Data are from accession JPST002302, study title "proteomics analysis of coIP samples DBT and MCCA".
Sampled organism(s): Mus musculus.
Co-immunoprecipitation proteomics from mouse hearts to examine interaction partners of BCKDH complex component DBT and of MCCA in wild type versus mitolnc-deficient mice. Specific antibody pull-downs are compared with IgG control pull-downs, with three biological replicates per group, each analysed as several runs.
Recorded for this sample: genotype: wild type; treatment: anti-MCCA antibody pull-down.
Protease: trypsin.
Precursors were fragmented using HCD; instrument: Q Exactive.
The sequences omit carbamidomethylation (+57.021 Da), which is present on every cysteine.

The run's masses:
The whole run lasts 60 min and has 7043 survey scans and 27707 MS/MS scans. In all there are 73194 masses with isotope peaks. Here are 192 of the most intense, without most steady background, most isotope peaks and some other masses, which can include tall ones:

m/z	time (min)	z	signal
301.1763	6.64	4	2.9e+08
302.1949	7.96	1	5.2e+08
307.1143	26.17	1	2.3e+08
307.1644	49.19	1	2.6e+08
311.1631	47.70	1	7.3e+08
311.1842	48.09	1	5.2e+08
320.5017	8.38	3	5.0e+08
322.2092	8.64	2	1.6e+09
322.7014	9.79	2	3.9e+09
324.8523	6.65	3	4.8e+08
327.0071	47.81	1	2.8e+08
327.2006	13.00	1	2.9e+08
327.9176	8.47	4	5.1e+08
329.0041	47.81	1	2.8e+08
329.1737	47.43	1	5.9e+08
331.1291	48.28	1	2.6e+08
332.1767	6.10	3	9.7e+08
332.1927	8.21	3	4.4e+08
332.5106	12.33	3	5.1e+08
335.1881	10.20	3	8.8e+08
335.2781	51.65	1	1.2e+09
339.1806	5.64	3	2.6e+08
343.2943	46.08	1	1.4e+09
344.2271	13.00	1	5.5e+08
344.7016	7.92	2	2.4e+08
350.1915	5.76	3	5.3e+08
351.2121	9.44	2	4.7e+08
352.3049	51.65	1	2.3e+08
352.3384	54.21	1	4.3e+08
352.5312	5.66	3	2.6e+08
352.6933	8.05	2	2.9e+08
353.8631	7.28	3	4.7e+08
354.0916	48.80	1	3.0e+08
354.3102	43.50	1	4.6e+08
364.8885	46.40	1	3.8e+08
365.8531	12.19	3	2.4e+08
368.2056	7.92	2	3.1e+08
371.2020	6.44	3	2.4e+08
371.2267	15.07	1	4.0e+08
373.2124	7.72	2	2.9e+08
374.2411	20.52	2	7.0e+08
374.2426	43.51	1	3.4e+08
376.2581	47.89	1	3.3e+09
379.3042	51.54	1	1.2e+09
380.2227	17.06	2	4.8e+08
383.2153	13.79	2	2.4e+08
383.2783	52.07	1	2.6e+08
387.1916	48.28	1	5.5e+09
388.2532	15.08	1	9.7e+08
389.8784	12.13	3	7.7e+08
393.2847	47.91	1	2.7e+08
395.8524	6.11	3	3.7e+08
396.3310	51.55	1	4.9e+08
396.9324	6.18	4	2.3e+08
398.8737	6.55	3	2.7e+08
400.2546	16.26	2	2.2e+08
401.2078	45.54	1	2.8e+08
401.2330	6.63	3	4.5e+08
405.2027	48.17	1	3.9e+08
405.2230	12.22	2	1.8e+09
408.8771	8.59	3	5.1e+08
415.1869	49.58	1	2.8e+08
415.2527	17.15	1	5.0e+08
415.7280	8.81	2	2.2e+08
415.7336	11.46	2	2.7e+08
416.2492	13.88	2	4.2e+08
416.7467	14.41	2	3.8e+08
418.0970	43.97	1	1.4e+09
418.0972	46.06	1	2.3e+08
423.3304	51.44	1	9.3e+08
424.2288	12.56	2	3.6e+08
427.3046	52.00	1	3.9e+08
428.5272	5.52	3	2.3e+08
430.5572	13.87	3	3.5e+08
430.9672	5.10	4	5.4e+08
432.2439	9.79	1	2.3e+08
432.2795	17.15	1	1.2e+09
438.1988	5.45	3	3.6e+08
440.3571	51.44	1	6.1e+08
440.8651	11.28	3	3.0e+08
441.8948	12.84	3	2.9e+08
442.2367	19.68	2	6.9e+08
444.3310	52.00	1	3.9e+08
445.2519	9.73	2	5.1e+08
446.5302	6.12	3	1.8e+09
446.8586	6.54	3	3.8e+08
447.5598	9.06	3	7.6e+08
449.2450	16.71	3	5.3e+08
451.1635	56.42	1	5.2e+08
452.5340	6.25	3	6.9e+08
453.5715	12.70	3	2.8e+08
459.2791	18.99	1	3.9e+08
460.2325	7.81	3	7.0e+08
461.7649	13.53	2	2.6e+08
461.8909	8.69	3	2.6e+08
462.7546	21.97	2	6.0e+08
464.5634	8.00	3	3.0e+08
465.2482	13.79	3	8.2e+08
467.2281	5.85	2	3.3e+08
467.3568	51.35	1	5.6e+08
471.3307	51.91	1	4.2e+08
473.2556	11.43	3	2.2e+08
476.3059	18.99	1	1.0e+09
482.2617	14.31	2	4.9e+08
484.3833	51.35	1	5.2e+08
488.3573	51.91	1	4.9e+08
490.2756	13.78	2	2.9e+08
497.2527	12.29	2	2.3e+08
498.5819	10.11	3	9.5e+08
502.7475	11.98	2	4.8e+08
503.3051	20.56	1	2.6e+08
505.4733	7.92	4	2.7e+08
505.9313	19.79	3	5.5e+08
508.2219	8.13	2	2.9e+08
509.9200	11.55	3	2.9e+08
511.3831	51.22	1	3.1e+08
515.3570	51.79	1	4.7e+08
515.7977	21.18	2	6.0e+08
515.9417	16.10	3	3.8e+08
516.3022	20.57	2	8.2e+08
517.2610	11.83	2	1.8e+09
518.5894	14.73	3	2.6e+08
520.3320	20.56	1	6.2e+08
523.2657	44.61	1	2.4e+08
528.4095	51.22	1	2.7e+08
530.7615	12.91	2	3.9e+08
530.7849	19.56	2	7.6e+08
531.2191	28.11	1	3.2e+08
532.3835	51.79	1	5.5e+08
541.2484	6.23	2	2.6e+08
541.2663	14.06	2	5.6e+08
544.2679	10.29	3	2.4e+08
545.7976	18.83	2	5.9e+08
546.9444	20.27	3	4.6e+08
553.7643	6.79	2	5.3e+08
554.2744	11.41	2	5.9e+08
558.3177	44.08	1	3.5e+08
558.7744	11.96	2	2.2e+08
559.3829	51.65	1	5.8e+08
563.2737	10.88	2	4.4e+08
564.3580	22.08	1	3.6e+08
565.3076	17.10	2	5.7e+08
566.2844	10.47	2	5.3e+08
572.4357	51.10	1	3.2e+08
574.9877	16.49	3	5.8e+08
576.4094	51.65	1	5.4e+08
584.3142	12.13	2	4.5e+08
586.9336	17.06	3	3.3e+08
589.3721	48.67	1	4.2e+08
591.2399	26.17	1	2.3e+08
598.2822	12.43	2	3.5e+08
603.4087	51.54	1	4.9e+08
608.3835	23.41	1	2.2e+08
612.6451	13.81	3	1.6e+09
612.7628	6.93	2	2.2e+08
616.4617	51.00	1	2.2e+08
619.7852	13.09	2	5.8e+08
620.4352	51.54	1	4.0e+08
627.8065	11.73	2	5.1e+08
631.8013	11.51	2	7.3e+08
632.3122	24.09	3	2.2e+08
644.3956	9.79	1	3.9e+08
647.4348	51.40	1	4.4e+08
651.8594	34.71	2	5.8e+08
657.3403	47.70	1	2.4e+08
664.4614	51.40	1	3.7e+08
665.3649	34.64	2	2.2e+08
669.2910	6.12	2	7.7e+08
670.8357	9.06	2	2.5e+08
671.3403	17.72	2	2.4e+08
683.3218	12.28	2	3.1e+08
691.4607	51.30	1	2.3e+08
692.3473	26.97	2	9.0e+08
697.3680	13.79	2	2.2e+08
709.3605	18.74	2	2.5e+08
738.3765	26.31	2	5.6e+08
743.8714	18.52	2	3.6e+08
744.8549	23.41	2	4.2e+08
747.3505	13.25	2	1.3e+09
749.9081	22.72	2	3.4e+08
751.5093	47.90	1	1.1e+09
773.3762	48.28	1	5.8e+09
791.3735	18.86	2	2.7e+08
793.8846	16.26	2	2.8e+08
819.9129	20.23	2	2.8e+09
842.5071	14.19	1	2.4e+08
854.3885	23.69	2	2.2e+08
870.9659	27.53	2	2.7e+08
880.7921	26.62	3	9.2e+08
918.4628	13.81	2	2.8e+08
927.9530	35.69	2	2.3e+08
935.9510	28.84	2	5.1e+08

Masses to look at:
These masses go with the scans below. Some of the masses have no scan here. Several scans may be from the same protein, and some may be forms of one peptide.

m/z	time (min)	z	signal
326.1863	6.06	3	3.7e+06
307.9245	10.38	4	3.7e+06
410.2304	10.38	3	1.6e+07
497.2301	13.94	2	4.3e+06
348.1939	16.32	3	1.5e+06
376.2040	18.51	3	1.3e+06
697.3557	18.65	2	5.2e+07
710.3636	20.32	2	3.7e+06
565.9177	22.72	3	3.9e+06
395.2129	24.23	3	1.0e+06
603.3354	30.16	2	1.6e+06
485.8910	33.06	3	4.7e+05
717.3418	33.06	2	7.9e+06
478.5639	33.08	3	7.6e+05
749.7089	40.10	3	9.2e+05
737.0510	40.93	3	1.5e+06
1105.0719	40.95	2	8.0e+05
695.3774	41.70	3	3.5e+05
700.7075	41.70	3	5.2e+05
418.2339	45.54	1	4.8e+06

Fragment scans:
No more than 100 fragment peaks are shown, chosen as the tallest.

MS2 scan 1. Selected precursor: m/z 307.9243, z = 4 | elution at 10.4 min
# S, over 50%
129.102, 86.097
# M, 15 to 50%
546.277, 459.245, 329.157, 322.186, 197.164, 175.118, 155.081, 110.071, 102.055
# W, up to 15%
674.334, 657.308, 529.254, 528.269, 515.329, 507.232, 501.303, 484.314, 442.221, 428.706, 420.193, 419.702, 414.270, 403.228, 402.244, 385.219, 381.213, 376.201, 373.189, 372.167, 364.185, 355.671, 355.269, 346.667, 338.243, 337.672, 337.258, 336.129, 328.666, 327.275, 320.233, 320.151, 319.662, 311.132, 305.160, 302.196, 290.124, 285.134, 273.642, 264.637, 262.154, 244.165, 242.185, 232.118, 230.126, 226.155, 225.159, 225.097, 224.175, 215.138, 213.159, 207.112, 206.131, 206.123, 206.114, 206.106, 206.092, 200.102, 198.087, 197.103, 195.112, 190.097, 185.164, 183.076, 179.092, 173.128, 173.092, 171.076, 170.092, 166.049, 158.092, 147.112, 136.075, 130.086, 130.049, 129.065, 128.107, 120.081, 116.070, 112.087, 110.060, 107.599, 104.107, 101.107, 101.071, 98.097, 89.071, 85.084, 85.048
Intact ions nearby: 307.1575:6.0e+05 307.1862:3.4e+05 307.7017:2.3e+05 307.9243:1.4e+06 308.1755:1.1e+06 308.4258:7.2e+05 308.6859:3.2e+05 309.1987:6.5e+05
Labelled peaks: 175.12 (y1 +R), 322.19 (y2 +F), 459.25 (y3 +H), 230.13 (y3^2+), 546.28 (y4 +S), 273.64 (y4^2+), 674.33 (y5 +Q), 337.67 (y5^2+), 373.19 (y6^2+ +A), 242.19 (b2 +KL), 355.27 (b3 +L), 484.31 (b4 +E), 158.09 (y1-17), 305.16 (y2-17), 442.22 (y3-17), 528.27 (y4-18), 529.25 (y4-17), 264.64 (y4-18^2+), 657.31 (y5-17), 328.67 (y5-18^2+), 329.16 (y5-17^2+), 364.19 (y6-18^2+), 428.71 (y7-18^2+), 224.18 (b2-18), 225.16 (b2-17), 337.26 (b3-18), 338.24 (b3-17), 101.11 (a1), 327.28 (a3), 197.10 (internal-SH-28), 200.10 (internal-AQ), 225.10 (internal-SH), 285.13 (internal-HF), 372.17 (internal-SHF), 86.10 (imm(L/I)), 101.07 (imm(Q)), 102.06 (imm(E)), 110.07 (imm(H)), 112.09 (imm(R-17)), 120.08 (imm(F))
Peptide call: KLLEAQSHFR
ID confidence: secure, 99%
Next best: none in contention

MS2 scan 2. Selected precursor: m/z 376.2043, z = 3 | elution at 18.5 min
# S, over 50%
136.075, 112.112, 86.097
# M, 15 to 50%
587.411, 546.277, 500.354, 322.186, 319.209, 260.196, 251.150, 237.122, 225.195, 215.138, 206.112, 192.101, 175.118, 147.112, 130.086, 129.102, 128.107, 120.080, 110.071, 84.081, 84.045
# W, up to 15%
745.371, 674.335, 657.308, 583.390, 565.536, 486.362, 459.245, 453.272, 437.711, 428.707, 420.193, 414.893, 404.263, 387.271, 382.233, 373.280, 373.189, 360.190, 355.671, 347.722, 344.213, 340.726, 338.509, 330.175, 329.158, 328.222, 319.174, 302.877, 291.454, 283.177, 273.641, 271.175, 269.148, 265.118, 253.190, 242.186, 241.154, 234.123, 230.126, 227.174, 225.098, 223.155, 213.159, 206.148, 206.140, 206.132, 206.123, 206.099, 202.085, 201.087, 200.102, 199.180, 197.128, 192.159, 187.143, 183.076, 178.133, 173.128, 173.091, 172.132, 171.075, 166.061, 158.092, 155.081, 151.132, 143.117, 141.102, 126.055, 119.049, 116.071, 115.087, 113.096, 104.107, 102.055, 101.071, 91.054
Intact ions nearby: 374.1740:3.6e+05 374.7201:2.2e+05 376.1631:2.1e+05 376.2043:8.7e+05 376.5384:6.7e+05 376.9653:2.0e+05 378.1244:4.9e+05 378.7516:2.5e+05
Compared with scan 1, the neutral mass is about 102.08 Da lighter. Shared peaks include scan 1's y1, y2, y3, y3^2+, y4, y4^2+, y5 and y6^2+. Moved by the same mass: scan 1's b3 to 253.19 (b2 here), b4 to 382.23 (b3 here).
Labelled peaks: 175.12 (y1 +R), 322.19 (y2 +F), 459.25 (y3 +H), 230.13 (y3^2+), 546.28 (y4 +S), 273.64 (y4^2+), 674.34 (y5 +Q), 745.37 (y6 +A), 373.19 (y6^2+), 437.71 (y7^2+ +E), 253.19 (b2 +(+26)-LL), 382.23 (b3 +E), 453.27 (b4 +A), 158.09 (y1-17), 657.31 (y5-17), 329.16 (y5-17^2+), 428.71 (y7-18^2+), 112.11 (a1), 225.20 (a2), 84.05 (imm(E-18)), 86.10 (imm(L/I)), 101.07 (imm(Q)), 102.06 (imm(E)), 110.07 (imm(H)), 120.08 (imm(F))
Peptide call: (+26)-LLEAQSHFR
ID confidence: probable, 85%
Next best: none of these, outside chance, 15%

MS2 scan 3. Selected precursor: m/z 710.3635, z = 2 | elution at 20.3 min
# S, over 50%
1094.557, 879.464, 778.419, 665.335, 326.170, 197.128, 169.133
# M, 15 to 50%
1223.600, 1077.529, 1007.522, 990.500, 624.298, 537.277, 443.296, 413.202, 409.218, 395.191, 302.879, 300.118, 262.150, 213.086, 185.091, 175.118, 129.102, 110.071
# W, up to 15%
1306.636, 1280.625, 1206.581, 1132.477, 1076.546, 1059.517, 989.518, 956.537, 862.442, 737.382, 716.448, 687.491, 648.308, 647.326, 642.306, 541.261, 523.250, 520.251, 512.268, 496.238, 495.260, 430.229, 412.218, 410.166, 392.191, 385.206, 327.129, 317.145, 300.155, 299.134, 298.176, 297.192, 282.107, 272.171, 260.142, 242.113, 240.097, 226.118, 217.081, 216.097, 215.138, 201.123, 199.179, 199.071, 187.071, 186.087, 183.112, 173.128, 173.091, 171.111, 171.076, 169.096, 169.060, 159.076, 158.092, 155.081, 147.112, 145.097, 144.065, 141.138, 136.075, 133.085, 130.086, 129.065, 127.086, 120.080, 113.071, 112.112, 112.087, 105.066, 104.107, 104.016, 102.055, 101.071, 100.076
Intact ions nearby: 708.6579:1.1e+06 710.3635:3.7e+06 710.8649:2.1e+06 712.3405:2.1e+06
Labelled peaks: 175.12 (y1 +R), 262.15 (y2 +S), 409.22 (y3 +F), 537.28 (y4 +Q), 665.34 (y5 +Q), 778.42 (y6 +L), 879.46 (y7 +T), 1007.52 (y8 +Q), 1094.56 (y9 +S), 1223.60 (y10 +E), 1280.63 (y11 +G), 197.13 (b2 +(+26)-LG), 326.17 (b3 +E), 413.20 (b4 +S), 541.26 (b5 +Q), 642.31 (b6 +T), 158.09 (y1-17), 392.19 (y3-17), 520.25 (y4-17), 647.33 (y5-18), 648.31 (y5-17), 862.44 (y7-17), 989.52 (y8-18), 990.50 (y8-17), 495.26 (y8-18^2+), 1076.55 (y9-18), 1077.53 (y9-17), 1206.58 (y10-17), 395.19 (b4-18), 523.25 (b5-18), 624.30 (b6-18), 737.38 (b7-18), 112.11 (a1), 169.13 (a2), 298.18 (a3), 385.21 (a4), 159.08 (internal-GE-28), 169.06 (internal-GE-18), 187.07 (internal-GE), 199.07 (internal-ES-18), 215.14 (internal-TL), 216.10 (internal-SQ), 217.08 (internal-ES), 299.13 (internal-SQT-18), 317.15 (internal-SQT), 430.23 (internal-SQTL), 101.07 (imm(Q)), 102.06 (imm(E)), 112.09 (imm(R-17)), 120.08 (imm(F))
Peptide call: (+26)-LGESQTLQQFSR
ID confidence: probable, 90%
Next best: none in contention

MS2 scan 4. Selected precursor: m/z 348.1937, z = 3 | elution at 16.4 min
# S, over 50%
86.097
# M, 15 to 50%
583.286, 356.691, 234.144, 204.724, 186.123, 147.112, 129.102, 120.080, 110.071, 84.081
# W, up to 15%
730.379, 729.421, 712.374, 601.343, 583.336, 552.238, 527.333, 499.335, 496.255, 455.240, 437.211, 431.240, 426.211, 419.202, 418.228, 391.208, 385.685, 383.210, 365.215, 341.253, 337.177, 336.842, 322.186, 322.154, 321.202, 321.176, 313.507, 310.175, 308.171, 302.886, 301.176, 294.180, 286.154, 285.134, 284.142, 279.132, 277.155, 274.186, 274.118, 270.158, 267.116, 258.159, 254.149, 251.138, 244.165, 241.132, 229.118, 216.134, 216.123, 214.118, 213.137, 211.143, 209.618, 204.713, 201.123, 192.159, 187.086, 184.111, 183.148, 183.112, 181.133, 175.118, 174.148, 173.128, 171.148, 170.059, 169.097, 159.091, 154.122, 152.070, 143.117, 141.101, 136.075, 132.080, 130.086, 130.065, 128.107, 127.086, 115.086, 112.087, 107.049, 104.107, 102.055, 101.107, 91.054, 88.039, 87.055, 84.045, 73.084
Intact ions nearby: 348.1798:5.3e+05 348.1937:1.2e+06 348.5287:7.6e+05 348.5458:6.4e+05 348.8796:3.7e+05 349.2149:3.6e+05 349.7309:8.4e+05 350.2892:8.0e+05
Labelled peaks: 147.11 (y1 +K), 294.18 (y2 +F), 431.24 (y3 +H), 216.12 (y3^2+), 601.34 (y5 +GI), 301.18 (y5^2+), 730.38 (y6 +E), 214.12 (b2 +NV), 129.10 (y1-18), 130.09 (y1-17), 277.16 (y2-17), 712.37 (y6-18), 356.69 (y6-18^2+), 87.06 (a1), 186.12 (a2), 308.17 (internal-GIH), 437.21 (internal-EGIH), 455.24 (internal-GIHF), 84.05 (imm(E-18)), 84.08 (imm(K-17)), 86.10 (imm(L/I)), 101.11 (imm(K)), 102.06 (imm(E)), 110.07 (imm(H)), 120.08 (imm(F))
Peptide call: NVVEGIHFK
ID confidence: secure, 99%
Next best: none in contention
Further peaks fit a co-eluting peptide: KLVWVPSSK, 3+, precursor 348.55. Ions: 234.14 (y2), 321.18 (y3), 341.25 (b3), 418.23 (y4), 527.33 (b4)

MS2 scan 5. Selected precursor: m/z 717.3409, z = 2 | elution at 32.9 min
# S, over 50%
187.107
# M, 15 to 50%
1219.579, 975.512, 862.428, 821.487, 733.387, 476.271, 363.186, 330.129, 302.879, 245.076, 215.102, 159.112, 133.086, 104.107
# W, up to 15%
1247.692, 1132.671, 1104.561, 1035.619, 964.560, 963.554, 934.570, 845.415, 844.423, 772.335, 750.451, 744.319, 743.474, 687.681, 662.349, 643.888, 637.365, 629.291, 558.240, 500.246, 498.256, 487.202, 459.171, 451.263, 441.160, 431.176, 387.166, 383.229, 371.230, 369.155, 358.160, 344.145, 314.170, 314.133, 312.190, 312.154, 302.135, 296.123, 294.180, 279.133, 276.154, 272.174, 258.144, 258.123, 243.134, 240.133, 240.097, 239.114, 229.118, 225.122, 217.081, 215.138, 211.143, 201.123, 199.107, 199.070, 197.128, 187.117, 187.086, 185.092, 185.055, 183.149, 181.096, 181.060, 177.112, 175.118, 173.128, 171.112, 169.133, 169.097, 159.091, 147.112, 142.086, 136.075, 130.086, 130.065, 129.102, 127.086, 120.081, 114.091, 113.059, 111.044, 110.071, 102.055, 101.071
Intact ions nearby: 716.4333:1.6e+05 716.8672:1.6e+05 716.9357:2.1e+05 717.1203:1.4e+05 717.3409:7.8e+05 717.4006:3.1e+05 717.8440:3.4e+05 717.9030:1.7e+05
Labelled peaks: 147.11 (y1 +K), 276.15 (y2 +E), 363.19 (y3 +S), 476.27 (y4 +I), 662.35 (y5 +W), 733.39 (y6 +A), 862.43 (y7 +E), 975.51 (y8 +I), 1104.56 (y9 +E), 1219.58 (y10 +D), 215.10 (b2 +DV), 330.13 (b3 +D), 459.17 (b4 +E), 772.34 (b7 +IEA), 129.10 (y1-18), 130.09 (y1-17), 258.14 (y2-18), 844.42 (y7-18), 441.16 (b4-18), 187.11 (a2), 302.14 (a3), 431.18 (a4), 173.13 (internal-IS-28), 199.07 (internal-SE-18), 201.12 (internal-IS), 215.14 (internal-EI-28), 217.08 (internal-SE), 225.12 (internal-EI-18), 243.13 (internal-EI), 245.08 (internal-DE), 258.12 (internal-AW), 314.17 (internal-IEA), 344.15 (internal-VDE), 358.16 (internal-DEI), 369.16 (internal-EAW-18), 387.17 (internal-EAW), 487.20 (internal-DEIE), 500.25 (internal-IEAW), 102.06 (imm(E)), 159.09 (imm(W))
Peptide call: DVDEIEAWISEK
ID confidence: secure, 99%
Next best: none in contention

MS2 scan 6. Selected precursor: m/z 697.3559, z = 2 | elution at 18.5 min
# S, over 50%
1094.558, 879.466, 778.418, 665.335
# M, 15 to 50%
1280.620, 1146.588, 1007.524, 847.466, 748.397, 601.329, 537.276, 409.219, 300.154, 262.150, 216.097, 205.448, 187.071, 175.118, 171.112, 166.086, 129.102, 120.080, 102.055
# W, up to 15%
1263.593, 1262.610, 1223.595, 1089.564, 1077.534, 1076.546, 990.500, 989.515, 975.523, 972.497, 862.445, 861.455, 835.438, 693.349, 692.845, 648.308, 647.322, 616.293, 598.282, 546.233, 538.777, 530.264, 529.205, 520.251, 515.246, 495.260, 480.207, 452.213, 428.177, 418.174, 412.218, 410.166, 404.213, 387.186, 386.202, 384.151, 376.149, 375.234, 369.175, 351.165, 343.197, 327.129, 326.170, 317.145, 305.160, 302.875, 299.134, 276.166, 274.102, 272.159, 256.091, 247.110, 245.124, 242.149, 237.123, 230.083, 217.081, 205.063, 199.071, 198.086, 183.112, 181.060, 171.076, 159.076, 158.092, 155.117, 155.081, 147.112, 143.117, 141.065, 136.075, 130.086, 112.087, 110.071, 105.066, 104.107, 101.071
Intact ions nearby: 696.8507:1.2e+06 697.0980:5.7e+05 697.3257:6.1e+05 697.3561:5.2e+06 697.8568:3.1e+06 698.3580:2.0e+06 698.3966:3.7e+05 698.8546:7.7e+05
Compared with scan 3, this peptide measures about 26.02 Da lighter. The peaks in common include that scan's y4, y5, y6, y7, y8, y9, y10 and y11. Shifted by that mass: scan 3's b2 to 171.11, b3 to 300.15, b4 to 387.19, b5 to 515.25, b6 to 616.29.
Labelled peaks: 175.12 (y1 +R), 262.15 (y2 +S), 409.22 (y3 +F), 537.28 (y4 +Q), 665.34 (y5 +Q), 778.42 (y6 +L), 879.47 (y7 +T), 1007.52 (y8 +Q), 1094.56 (y9 +S), 1223.60 (y10 +E), 1280.62 (y11 +G), 171.11 (b2 +LG), 300.15 (b3 +E), 387.19 (b4 +S), 515.25 (b5 +Q), 616.29 (b6 +T), 158.09 (y1-17), 245.12 (y2-17), 520.25 (y4-17), 647.32 (y5-18), 648.31 (y5-17), 861.46 (y7-18), 862.45 (y7-17), 989.52 (y8-18), 990.50 (y8-17), 495.26 (y8-18^2+), 1076.55 (y9-18), 1077.53 (y9-17), 538.78 (y9-18^2+), 1262.61 (y11-18), 1263.59 (y11-17), 369.18 (b4-18), 598.28 (b6-18), 143.12 (a2), 272.16 (a3), 159.08 (internal-GE-28), 187.07 (internal-GE), 198.09 (internal-SQ-18), 199.07 (internal-ES-18), 216.10 (internal-SQ), 217.08 (internal-ES), 242.15 (internal-LQ), 256.09 (internal-GES-18), 274.10 (internal-GES), 299.13 (internal-SQT-18), 317.15 (internal-SQT), 343.20 (internal-QTL), 101.07 (imm(Q)), 102.06 (imm(E)), 112.09 (imm(R-17)), 120.08 (imm(F))
Peptide call: LGESQTLQQFSR
ID confidence: secure, 99%
Next best: none in contention

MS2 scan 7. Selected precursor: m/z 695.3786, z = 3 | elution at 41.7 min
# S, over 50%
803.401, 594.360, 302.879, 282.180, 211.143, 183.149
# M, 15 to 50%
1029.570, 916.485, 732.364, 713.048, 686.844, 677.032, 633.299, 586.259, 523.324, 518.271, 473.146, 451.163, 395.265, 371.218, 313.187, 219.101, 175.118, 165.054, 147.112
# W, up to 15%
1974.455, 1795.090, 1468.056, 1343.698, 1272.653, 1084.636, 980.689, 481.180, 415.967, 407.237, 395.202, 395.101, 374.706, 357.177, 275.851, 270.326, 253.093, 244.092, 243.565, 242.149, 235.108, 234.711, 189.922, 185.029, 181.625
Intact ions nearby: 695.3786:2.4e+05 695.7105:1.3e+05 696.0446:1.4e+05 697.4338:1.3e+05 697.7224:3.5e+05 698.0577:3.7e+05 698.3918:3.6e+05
Labelled peaks: 147.11 (y1 +K), 518.27 (y4 +HYA), 633.30 (y5 +D), 732.36 (y6 +V), 803.40 (y7 +A), 916.49 (y8 +I), 1029.57 (y9 +L), 1272.65 (y11 +DQ), 1343.70 (y12 +A), 211.14 (b2 +(+26)-IA), 282.18 (b3 +A), 395.27 (b4 +L), 523.32 (b5 +Q), 594.36 (b6 +A), 183.15 (a2), 235.11 (internal-YA), 242.15 (internal-LQ), 244.09 (internal-DQ), 253.09 (internal-DH), 313.19 (internal-ALQ), 357.18 (internal-DQL)
Peptide call: (+26)-IAALQAFADQLIAVDHYAK
ID confidence: probable, 90%
Next best: none in contention

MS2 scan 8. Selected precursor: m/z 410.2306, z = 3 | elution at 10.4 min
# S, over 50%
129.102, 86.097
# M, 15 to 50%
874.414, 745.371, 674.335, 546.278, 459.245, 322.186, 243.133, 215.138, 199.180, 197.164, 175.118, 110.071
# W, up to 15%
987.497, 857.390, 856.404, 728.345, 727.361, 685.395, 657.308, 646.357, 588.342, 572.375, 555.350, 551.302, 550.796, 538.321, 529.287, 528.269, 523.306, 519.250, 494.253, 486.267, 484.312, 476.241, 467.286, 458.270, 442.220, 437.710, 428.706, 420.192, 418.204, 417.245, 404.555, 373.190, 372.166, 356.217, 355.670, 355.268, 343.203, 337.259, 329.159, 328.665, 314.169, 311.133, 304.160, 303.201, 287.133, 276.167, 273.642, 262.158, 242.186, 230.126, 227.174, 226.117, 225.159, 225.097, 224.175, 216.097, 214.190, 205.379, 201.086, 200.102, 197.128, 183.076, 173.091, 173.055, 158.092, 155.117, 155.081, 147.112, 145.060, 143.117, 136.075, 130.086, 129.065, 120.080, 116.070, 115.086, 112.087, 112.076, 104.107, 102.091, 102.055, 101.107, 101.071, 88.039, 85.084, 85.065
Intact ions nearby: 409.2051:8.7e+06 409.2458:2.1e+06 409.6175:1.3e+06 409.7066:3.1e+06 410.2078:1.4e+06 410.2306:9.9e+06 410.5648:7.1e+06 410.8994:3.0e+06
The same neutral mass as scan 1, in a different charge state and at about the same time. The peaks in common include that scan's y1, y2, y3, y3^2+, y4, y4^2+, y5 and y6^2+.
Labelled peaks: 175.12 (y1 +R), 322.19 (y2 +F), 459.25 (y3 +H), 230.13 (y3^2+), 546.28 (y4 +S), 273.64 (y4^2+), 674.34 (y5 +Q), 745.37 (y6 +A), 373.19 (y6^2+), 874.41 (y7 +E), 437.71 (y7^2+), 987.50 (y8 +L), 494.25 (y8^2+), 550.80 (y9^2+ +L), 242.19 (b2 +KL), 355.27 (b3 +L), 484.31 (b4 +E), 555.35 (b5 +A), 158.09 (y1-17), 442.22 (y3-17), 528.27 (y4-18), 657.31 (y5-17), 328.67 (y5-18^2+), 329.16 (y5-17^2+), 727.36 (y6-18), 728.35 (y6-17), 856.40 (y7-18), 857.39 (y7-17), 428.71 (y7-18^2+), 224.18 (b2-18), 225.16 (b2-17), 337.26 (b3-18), 467.29 (b4-17), 538.32 (b5-17), 101.11 (a1), 214.19 (a2), 404.56 (prec-17^3+), 173.09 (internal-EA-28), 183.08 (internal-EA-18), 199.18 (internal-LL-28), 200.10 (internal-AQ), 201.09 (internal-EA), 215.14 (internal-LE-28), 216.10 (internal-QS), 225.10 (internal-SH), 227.17 (internal-LL), 243.13 (internal-LE), 287.13 (internal-AQS), 314.17 (internal-LEA), 356.22 (internal-LLE), 372.17 (internal-SHF), 86.10 (imm(L/I)), 101.07 (imm(Q)), 102.06 (imm(E)), 110.07 (imm(H)), 112.09 (imm(R-17)), 120.08 (imm(F))
Peptide call: KLLEAQSHFR
ID confidence: secure, 99%
Next best: none in contention

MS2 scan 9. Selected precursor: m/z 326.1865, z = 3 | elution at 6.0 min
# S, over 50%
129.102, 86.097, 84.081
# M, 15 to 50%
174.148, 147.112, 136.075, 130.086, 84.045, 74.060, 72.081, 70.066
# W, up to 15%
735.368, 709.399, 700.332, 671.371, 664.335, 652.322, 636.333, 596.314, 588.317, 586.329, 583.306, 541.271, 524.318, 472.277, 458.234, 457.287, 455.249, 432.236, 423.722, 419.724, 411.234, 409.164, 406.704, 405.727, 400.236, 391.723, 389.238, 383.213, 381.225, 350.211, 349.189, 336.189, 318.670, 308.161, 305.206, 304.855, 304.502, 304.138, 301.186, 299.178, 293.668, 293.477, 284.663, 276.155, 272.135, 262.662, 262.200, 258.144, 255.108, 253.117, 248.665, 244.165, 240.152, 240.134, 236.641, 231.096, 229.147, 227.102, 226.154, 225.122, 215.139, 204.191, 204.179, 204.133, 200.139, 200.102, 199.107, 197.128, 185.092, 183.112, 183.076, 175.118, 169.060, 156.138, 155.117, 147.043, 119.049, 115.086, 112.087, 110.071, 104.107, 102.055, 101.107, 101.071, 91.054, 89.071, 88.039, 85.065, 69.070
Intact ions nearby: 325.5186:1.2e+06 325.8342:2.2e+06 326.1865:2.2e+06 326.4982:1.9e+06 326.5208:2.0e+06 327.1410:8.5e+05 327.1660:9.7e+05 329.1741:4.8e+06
Labelled peaks: 147.11 (y1 +K), 74.06 (y1^2+), 276.16 (y2 +E), 389.24 (y3 +I), 664.34 (y5 +QM(ox)), 735.37 (y6 +A), 432.24 (y7^2+ +K), 588.32 (b5), 129.10 (y1-18), 130.09 (y1-17), 258.14 (y2-18), 472.28 (y4-64), 671.37 (y6-64), 400.24 (y7-64^2+), 423.72 (y7-17^2+), 524.32 (b5-64), 304.86 (prec-64^3+), 84.05 (imm(E-18)), 84.08 (imm(K-17)), 86.10 (imm(L/I)), 101.07 (imm(Q)), 101.11 (imm(K)), 102.06 (imm(E))
Peptide call: LKAQM(ox)IEK
ID confidence: secure, 99%
Next best: none in contention

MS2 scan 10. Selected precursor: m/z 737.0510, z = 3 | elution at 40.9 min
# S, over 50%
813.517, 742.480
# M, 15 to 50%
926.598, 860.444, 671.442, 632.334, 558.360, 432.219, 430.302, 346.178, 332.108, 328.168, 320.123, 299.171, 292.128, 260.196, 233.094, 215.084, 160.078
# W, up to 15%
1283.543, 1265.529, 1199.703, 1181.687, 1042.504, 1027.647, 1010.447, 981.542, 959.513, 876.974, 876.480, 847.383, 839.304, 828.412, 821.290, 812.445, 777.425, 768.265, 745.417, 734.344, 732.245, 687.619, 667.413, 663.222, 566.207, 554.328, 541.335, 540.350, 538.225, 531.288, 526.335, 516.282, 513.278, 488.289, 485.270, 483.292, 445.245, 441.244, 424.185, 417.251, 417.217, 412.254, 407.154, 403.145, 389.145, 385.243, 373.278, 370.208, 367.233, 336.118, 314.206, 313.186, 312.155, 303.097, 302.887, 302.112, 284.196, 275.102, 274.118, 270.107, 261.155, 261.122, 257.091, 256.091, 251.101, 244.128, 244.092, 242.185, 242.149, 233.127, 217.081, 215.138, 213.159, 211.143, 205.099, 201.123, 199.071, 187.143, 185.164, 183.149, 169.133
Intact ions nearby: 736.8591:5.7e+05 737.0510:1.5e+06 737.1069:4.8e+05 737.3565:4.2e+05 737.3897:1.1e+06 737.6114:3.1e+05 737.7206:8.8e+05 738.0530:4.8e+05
Labelled peaks: 260.20 (y2 +LK), 373.28 (y3 +L), 187.14 (y3^2+), 430.30 (y4 +G), 558.36 (y5 +Q), 671.44 (y6 +I), 742.48 (y7 +A), 813.52 (y8 +A), 926.60 (y9 +L), 1027.65 (y10 +T), 1199.70 (y12 +GD), 233.09 (b2 +MT), 346.18 (b3 +L), 445.25 (b4 +V), 516.28 (b5 +A), 847.38 (b8 +SED), 1010.45 (b9 +Y), 1283.54 (b12 +GDT), 242.19 (y2-18), 541.34 (y5-17), 1181.69 (y12-18), 215.08 (b2-18), 328.17 (b3-18), 1265.53 (b12-18), 205.10 (a2), 417.25 (a4), 488.29 (a5), 185.16 (internal-LV-28), 199.07 (internal-SE-18), 213.16 (internal-LV), 215.14 (internal-TL), 217.08 (internal-SE), 242.15 (internal-IQ), 284.20 (internal-LVA), 299.17 (internal-IQG), 313.19 (internal-AIQ), 314.21 (internal-TLV), 332.11 (internal-SED), 336.12 (internal-DYG), 370.21 (internal-AIQG), 385.24 (internal-TLVA), 403.15 (internal-ASED), 412.25 (internal-IQGL)
Peptide call: MTLVASEDYGDTLAAIQGLLK
ID confidence: secure, 99%
Next best: none in contention

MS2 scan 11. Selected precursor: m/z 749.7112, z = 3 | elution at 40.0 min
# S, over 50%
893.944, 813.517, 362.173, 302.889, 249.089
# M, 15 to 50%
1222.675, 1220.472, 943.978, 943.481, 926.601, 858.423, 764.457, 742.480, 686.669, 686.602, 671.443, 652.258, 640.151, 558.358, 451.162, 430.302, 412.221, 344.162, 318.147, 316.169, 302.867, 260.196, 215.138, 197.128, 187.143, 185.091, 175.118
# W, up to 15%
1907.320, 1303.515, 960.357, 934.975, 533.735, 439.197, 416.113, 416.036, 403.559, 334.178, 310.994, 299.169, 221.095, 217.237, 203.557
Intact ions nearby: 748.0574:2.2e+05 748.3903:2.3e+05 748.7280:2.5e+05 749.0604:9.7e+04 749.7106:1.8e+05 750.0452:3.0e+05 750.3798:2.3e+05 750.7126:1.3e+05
Compared with scan 10, the neutral mass is about 37.98 Da heavier. Shared peaks include that scan's y2, y3^2+, y4, y5, y6, y7, y8 and y9.
Labelled peaks: 260.20 (y2 +LK), 187.14 (y3^2+ +L), 430.30 (y4 +G), 558.36 (y5 +Q), 671.44 (y6 +I), 742.48 (y7 +A), 813.52 (y8 +A), 926.60 (y9 +L), 858.42 (y16^2+), 893.94 (y17^2+ +A), 943.48 (y18^2+ +V), 249.09 (b2 +M(ox)T), 362.17 (b3 +L), 1220.47 (b11), 185.09 (b2-64), 344.16 (b3-18), 1303.52 (b12-18), 221.10 (a2), 334.18 (a3), 197.13 (internal-TL-18), 215.14 (internal-TL), 299.17 (internal-IQG), 943.98 (y18^2+ M+1)
Peptide call: M(ox)TLVASEDYGDTLAAIQGLLK plus a sodium ion in place of a proton (+21.982 Da), site not determined
ID confidence: probable, 90%
Next best: none in contention

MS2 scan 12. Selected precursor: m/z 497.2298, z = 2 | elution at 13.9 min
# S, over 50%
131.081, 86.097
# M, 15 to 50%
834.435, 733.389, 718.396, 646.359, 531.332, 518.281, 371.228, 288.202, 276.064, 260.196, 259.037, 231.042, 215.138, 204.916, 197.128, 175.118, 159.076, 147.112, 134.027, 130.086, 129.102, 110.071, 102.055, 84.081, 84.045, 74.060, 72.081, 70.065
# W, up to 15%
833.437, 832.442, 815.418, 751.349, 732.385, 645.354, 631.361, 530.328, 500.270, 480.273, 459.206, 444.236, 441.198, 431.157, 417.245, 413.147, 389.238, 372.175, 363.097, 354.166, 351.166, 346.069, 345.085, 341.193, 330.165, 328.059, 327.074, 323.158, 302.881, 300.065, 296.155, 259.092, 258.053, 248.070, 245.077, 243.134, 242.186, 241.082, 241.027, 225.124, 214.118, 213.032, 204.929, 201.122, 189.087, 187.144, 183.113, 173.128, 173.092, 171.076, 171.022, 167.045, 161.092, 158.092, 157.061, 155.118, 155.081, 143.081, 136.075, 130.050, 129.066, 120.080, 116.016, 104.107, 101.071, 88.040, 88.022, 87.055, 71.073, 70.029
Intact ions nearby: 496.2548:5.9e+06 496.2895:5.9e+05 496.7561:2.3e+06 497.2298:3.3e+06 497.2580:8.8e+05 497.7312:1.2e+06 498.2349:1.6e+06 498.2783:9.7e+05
Labelled peaks: 147.11 (y1 +K), 260.20 (y2 +I), 389.24 (y3 +E), 518.28 (y4 +E), 631.36 (y5 +L), 718.40 (y6 +S), 276.06 (b2 +CN(deam)), 363.10 (b3 +S), 129.10 (y1-18), 130.09 (y1-17), 242.19 (y2-18), 371.23 (y3-18), 500.27 (y4-18), 815.42 (y7-18), 258.05 (b2-18), 259.04 (b2-17), 345.09 (b3-18), 346.07 (b3-17), 248.07 (a2), 330.17 (internal-SLE), 354.17 (internal-LEE-18), 372.18 (internal-LEE), 459.21 (internal-SLEE), 84.05 (imm(E-18)), 84.08 (imm(K-17)), 86.10 (imm(L/I)), 102.06 (imm(E))
Peptide call: CN(deam)SLEEIK
ID confidence: secure, 99%
Next best: none in contention

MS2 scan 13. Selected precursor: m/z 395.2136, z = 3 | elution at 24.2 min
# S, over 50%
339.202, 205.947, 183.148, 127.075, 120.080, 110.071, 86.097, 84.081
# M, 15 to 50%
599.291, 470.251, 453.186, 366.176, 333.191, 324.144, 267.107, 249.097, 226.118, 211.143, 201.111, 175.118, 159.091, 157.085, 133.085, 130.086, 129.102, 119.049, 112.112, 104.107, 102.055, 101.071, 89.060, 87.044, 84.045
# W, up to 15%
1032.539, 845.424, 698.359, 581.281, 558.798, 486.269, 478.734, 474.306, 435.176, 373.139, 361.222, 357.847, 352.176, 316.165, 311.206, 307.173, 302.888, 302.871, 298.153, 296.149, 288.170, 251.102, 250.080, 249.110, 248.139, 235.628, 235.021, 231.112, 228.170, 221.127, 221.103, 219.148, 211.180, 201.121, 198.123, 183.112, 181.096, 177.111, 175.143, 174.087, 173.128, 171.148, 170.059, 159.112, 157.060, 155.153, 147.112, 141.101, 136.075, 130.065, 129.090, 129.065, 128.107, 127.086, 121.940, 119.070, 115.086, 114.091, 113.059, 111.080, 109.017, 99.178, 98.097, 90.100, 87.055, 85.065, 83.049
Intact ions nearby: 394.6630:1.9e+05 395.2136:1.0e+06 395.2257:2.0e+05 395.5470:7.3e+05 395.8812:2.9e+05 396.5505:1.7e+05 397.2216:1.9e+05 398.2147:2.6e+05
Labelled peaks: 147.11 (y1 +K), 333.19 (y2 +W), 470.25 (y3 +H), 235.63 (y3^2+), 599.29 (y4 +E), 698.36 (y5 +V), 845.42 (y6 +F), 211.14 (b2 +(+26)-LA), 339.20 (b3 +Q), 486.27 (b4 +F), 129.10 (y1-18), 130.09 (y1-17), 316.17 (y2-17), 581.28 (y4-18), 478.73 (y7-17^2+), 112.11 (a1), 183.15 (a2), 311.21 (a3), 249.10 (internal-EH-18), 267.11 (internal-EH), 296.15 (internal-HW-28), 324.14 (internal-HW), 366.18 (internal-VEH), 435.18 (internal-EHW-18), 453.19 (internal-EHW), 84.05 (imm(E-18)), 84.08 (imm(K-17)), 86.10 (imm(L/I)), 101.07 (imm(Q)), 102.06 (imm(E)), 110.07 (imm(H)), 120.08 (imm(F)), 159.09 (imm(W))
Peptide call: (+26)-LAQFVEHWK
ID confidence: probable, 85%
Next best: none of these, outside chance, 15%

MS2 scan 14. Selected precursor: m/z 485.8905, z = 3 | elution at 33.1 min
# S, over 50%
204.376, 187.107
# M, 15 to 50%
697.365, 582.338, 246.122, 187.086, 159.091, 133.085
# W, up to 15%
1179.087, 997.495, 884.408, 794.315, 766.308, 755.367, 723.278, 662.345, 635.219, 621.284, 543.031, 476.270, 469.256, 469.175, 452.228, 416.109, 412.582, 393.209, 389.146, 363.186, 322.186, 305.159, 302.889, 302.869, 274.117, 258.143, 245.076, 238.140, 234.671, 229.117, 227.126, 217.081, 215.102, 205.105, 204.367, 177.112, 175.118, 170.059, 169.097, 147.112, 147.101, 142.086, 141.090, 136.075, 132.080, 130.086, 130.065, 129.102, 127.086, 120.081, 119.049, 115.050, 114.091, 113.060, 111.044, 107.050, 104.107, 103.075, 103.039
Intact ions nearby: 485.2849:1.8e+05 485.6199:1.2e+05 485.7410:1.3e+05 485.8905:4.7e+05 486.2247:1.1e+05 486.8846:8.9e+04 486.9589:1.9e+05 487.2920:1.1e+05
Compared with scan 5, this peptide measures about 21.98 Da heavier. Recurring here: that scan's b2, y1, y3, y4 and y5. Moved by the same mass: that scan's b7 to 794.32, y7 to 884.41, y8 to 997.50.
Labelled peaks: 147.11 (y1 +K), 363.19 (y3 +SE), 476.27 (y4 +I), 662.35 (y5 +W), 884.41 (y7 +E(na)A), 997.50 (y8 +I), 621.28 (y10^2+ +DE), 215.10 (b2 +DV), 723.28 (b6), 794.32 (b7 +A), 129.10 (y1-18), 130.09 (y1-17), 258.14 (y2-18), 187.11 (a2), 159.09 (imm(W))
Peptide call: DVDEIEAWISEK, carrying a sodium ion in place of a proton (+21.982 Da) at an undetermined site
ID confidence: probable, 90%
Next best: none in contention

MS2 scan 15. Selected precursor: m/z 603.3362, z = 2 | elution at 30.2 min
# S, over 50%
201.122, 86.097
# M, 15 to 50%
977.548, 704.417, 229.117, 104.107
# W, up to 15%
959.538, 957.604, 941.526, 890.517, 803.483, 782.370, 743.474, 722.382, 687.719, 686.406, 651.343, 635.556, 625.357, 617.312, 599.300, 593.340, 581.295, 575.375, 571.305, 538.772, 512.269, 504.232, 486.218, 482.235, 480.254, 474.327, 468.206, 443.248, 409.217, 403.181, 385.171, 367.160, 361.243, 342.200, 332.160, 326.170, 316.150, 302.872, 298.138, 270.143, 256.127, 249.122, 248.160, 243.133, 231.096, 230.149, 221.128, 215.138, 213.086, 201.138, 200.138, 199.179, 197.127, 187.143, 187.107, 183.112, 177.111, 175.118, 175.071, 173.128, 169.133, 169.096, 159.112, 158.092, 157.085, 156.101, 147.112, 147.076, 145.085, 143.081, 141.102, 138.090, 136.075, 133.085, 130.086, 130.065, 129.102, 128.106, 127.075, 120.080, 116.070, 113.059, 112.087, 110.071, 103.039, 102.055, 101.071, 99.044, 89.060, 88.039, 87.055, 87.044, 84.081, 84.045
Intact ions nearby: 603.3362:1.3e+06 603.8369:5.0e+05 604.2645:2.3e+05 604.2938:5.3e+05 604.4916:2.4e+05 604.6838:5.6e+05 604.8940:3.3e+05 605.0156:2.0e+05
Labelled peaks: 147.11 (y1 +K), 248.16 (y2 +T), 361.24 (y3 +L), 474.33 (y4 +L), 575.38 (y5 +T), 704.42 (y6 +Q(deam)), 803.48 (y7 +V), 890.52 (y8 +S), 977.55 (y9 +S), 229.12 (b2 +DL), 316.15 (b3 +S), 403.18 (b4 +S), 129.10 (y1-18), 130.09 (y1-17), 230.15 (y2-18), 686.41 (y6-18), 959.54 (y9-18), 298.14 (b3-18), 385.17 (b4-18), 88.04 (a1), 201.12 (a2), 147.08 (internal-SS-28), 159.11 (internal-SV-28), 169.10 (internal-SV-18), 175.07 (internal-SS), 187.11 (internal-SV), 187.14 (internal-TL-28), 197.13 (internal-TL-18), 213.09 (internal-Q(deam)T-18), 215.14 (internal-TL), 231.10 (internal-Q(deam)T), 443.25 (internal-VQ(deam)TL), 84.08 (imm(K-17)), 86.10 (imm(L/I))
Peptide call: DLSSVQ(deam)TLLTK
ID confidence: secure, 99%
Next best: none in contention

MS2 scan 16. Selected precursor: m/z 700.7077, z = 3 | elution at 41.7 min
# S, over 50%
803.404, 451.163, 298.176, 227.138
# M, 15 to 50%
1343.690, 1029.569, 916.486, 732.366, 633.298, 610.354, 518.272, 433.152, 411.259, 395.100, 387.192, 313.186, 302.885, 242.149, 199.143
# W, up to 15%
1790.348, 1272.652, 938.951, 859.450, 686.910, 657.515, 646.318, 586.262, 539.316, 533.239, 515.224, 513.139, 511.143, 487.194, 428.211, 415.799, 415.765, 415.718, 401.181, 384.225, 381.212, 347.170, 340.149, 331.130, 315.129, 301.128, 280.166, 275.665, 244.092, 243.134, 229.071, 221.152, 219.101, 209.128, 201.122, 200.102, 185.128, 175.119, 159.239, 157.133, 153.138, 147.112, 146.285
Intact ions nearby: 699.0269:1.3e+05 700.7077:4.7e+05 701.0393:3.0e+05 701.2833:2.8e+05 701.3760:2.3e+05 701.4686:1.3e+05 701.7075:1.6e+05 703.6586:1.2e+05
Relative to scan 7, the neutral mass is about 15.99 Da heavier. Recurring here: scan 7's y4, y5, y6, y7, y8, y9, y11 and y12. Moved by the same mass: that scan's b3 to 298.18, b4 to 411.26, b5 to 539.32, b6 to 610.35.
Labelled peaks: 147.11 (y1 +K), 381.21 (y3 +YA), 518.27 (y4 +H), 633.30 (y5 +D), 732.37 (y6 +V), 803.40 (y7 +A), 916.49 (y8 +I), 1029.57 (y9 +L), 1272.65 (y11 +DQ), 1343.69 (y12 +A), 227.14 (b2 +(ac)-IA), 298.18 (b3 +A), 411.26 (b4 +L), 539.32 (b5 +Q), 610.35 (b6 +A), 201.12 (y2-17), 209.13 (b2-18), 280.17 (b3-18), 199.14 (a2), 157.13 (internal-AL-28), 185.13 (internal-AL), 200.10 (internal-QA), 242.15 (internal-LQ), 244.09 (internal-DQ), 301.13 (internal-HY), 313.19 (internal-ALQ), 315.13 (internal-ADQ), 347.17 (internal-QAF), 384.23 (internal-AALQ), 428.21 (internal-ADQL), 487.19 (internal-DHYA), 515.22 (internal-VDHY)
Peptide call: (ac)-IAALQAFADQLIAVDHYAK
ID confidence: probable, 85%
Next best: none of these, outside chance, 15%

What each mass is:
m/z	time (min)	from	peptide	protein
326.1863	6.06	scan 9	LKAQM(ox)IEK	Sptan1
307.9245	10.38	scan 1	KLLEAQSHFR	Sptan1
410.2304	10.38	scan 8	KLLEAQSHFR	Sptan1
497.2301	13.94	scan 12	CN(deam)SLEEIK	Sptan1
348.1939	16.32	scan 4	NVVEGIHFK	Dsg2
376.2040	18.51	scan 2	(+26)-LLEAQSHFR	Sptan1
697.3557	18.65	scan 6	LGESQTLQQFSR	Sptan1
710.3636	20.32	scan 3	(+26)-LGESQTLQQFSR	Sptan1
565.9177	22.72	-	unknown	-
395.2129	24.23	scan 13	(+26)-LAQFVEHWK	Sptan1
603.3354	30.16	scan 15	DLSSVQ(deam)TLLTK	Sptan1
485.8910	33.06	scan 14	DVDEIEAWISEK plus a sodium ion in place of a proton (+21.982 Da), site not determined	Sptan1
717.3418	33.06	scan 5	DVDEIEAWISEK	Sptan1
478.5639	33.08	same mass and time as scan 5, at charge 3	DVDEIEAWISEK	Sptan1
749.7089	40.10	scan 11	M(ox)TLVASEDYGDTLAAIQGLLK and a sodium ion in place of a proton (+21.982 Da), position not fixed by the fragments	Sptan1
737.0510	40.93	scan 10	MTLVASEDYGDTLAAIQGLLK	Sptan1
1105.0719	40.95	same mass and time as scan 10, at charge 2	MTLVASEDYGDTLAAIQGLLK	Sptan1
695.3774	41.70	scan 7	(+26)-IAALQAFADQLIAVDHYAK	Sptan1
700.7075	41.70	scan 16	(ac)-IAALQAFADQLIAVDHYAK	Sptan1
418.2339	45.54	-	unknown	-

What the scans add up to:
- Scans 1, 2, 3, 5, 6, 7, 8, 9, 10, 11, 12, 13, 14, 15 and 16: 10 peptides of Spectrin alpha chain, non-erythrocytic 1 (Sptan1, P16546). These scans cover residues 1501-1519, 1536-1543, 1547-1570, 1845-1853, 1890-1910, 2007-2017, 2078-2087 and 2120-2127 of its 2472 residues.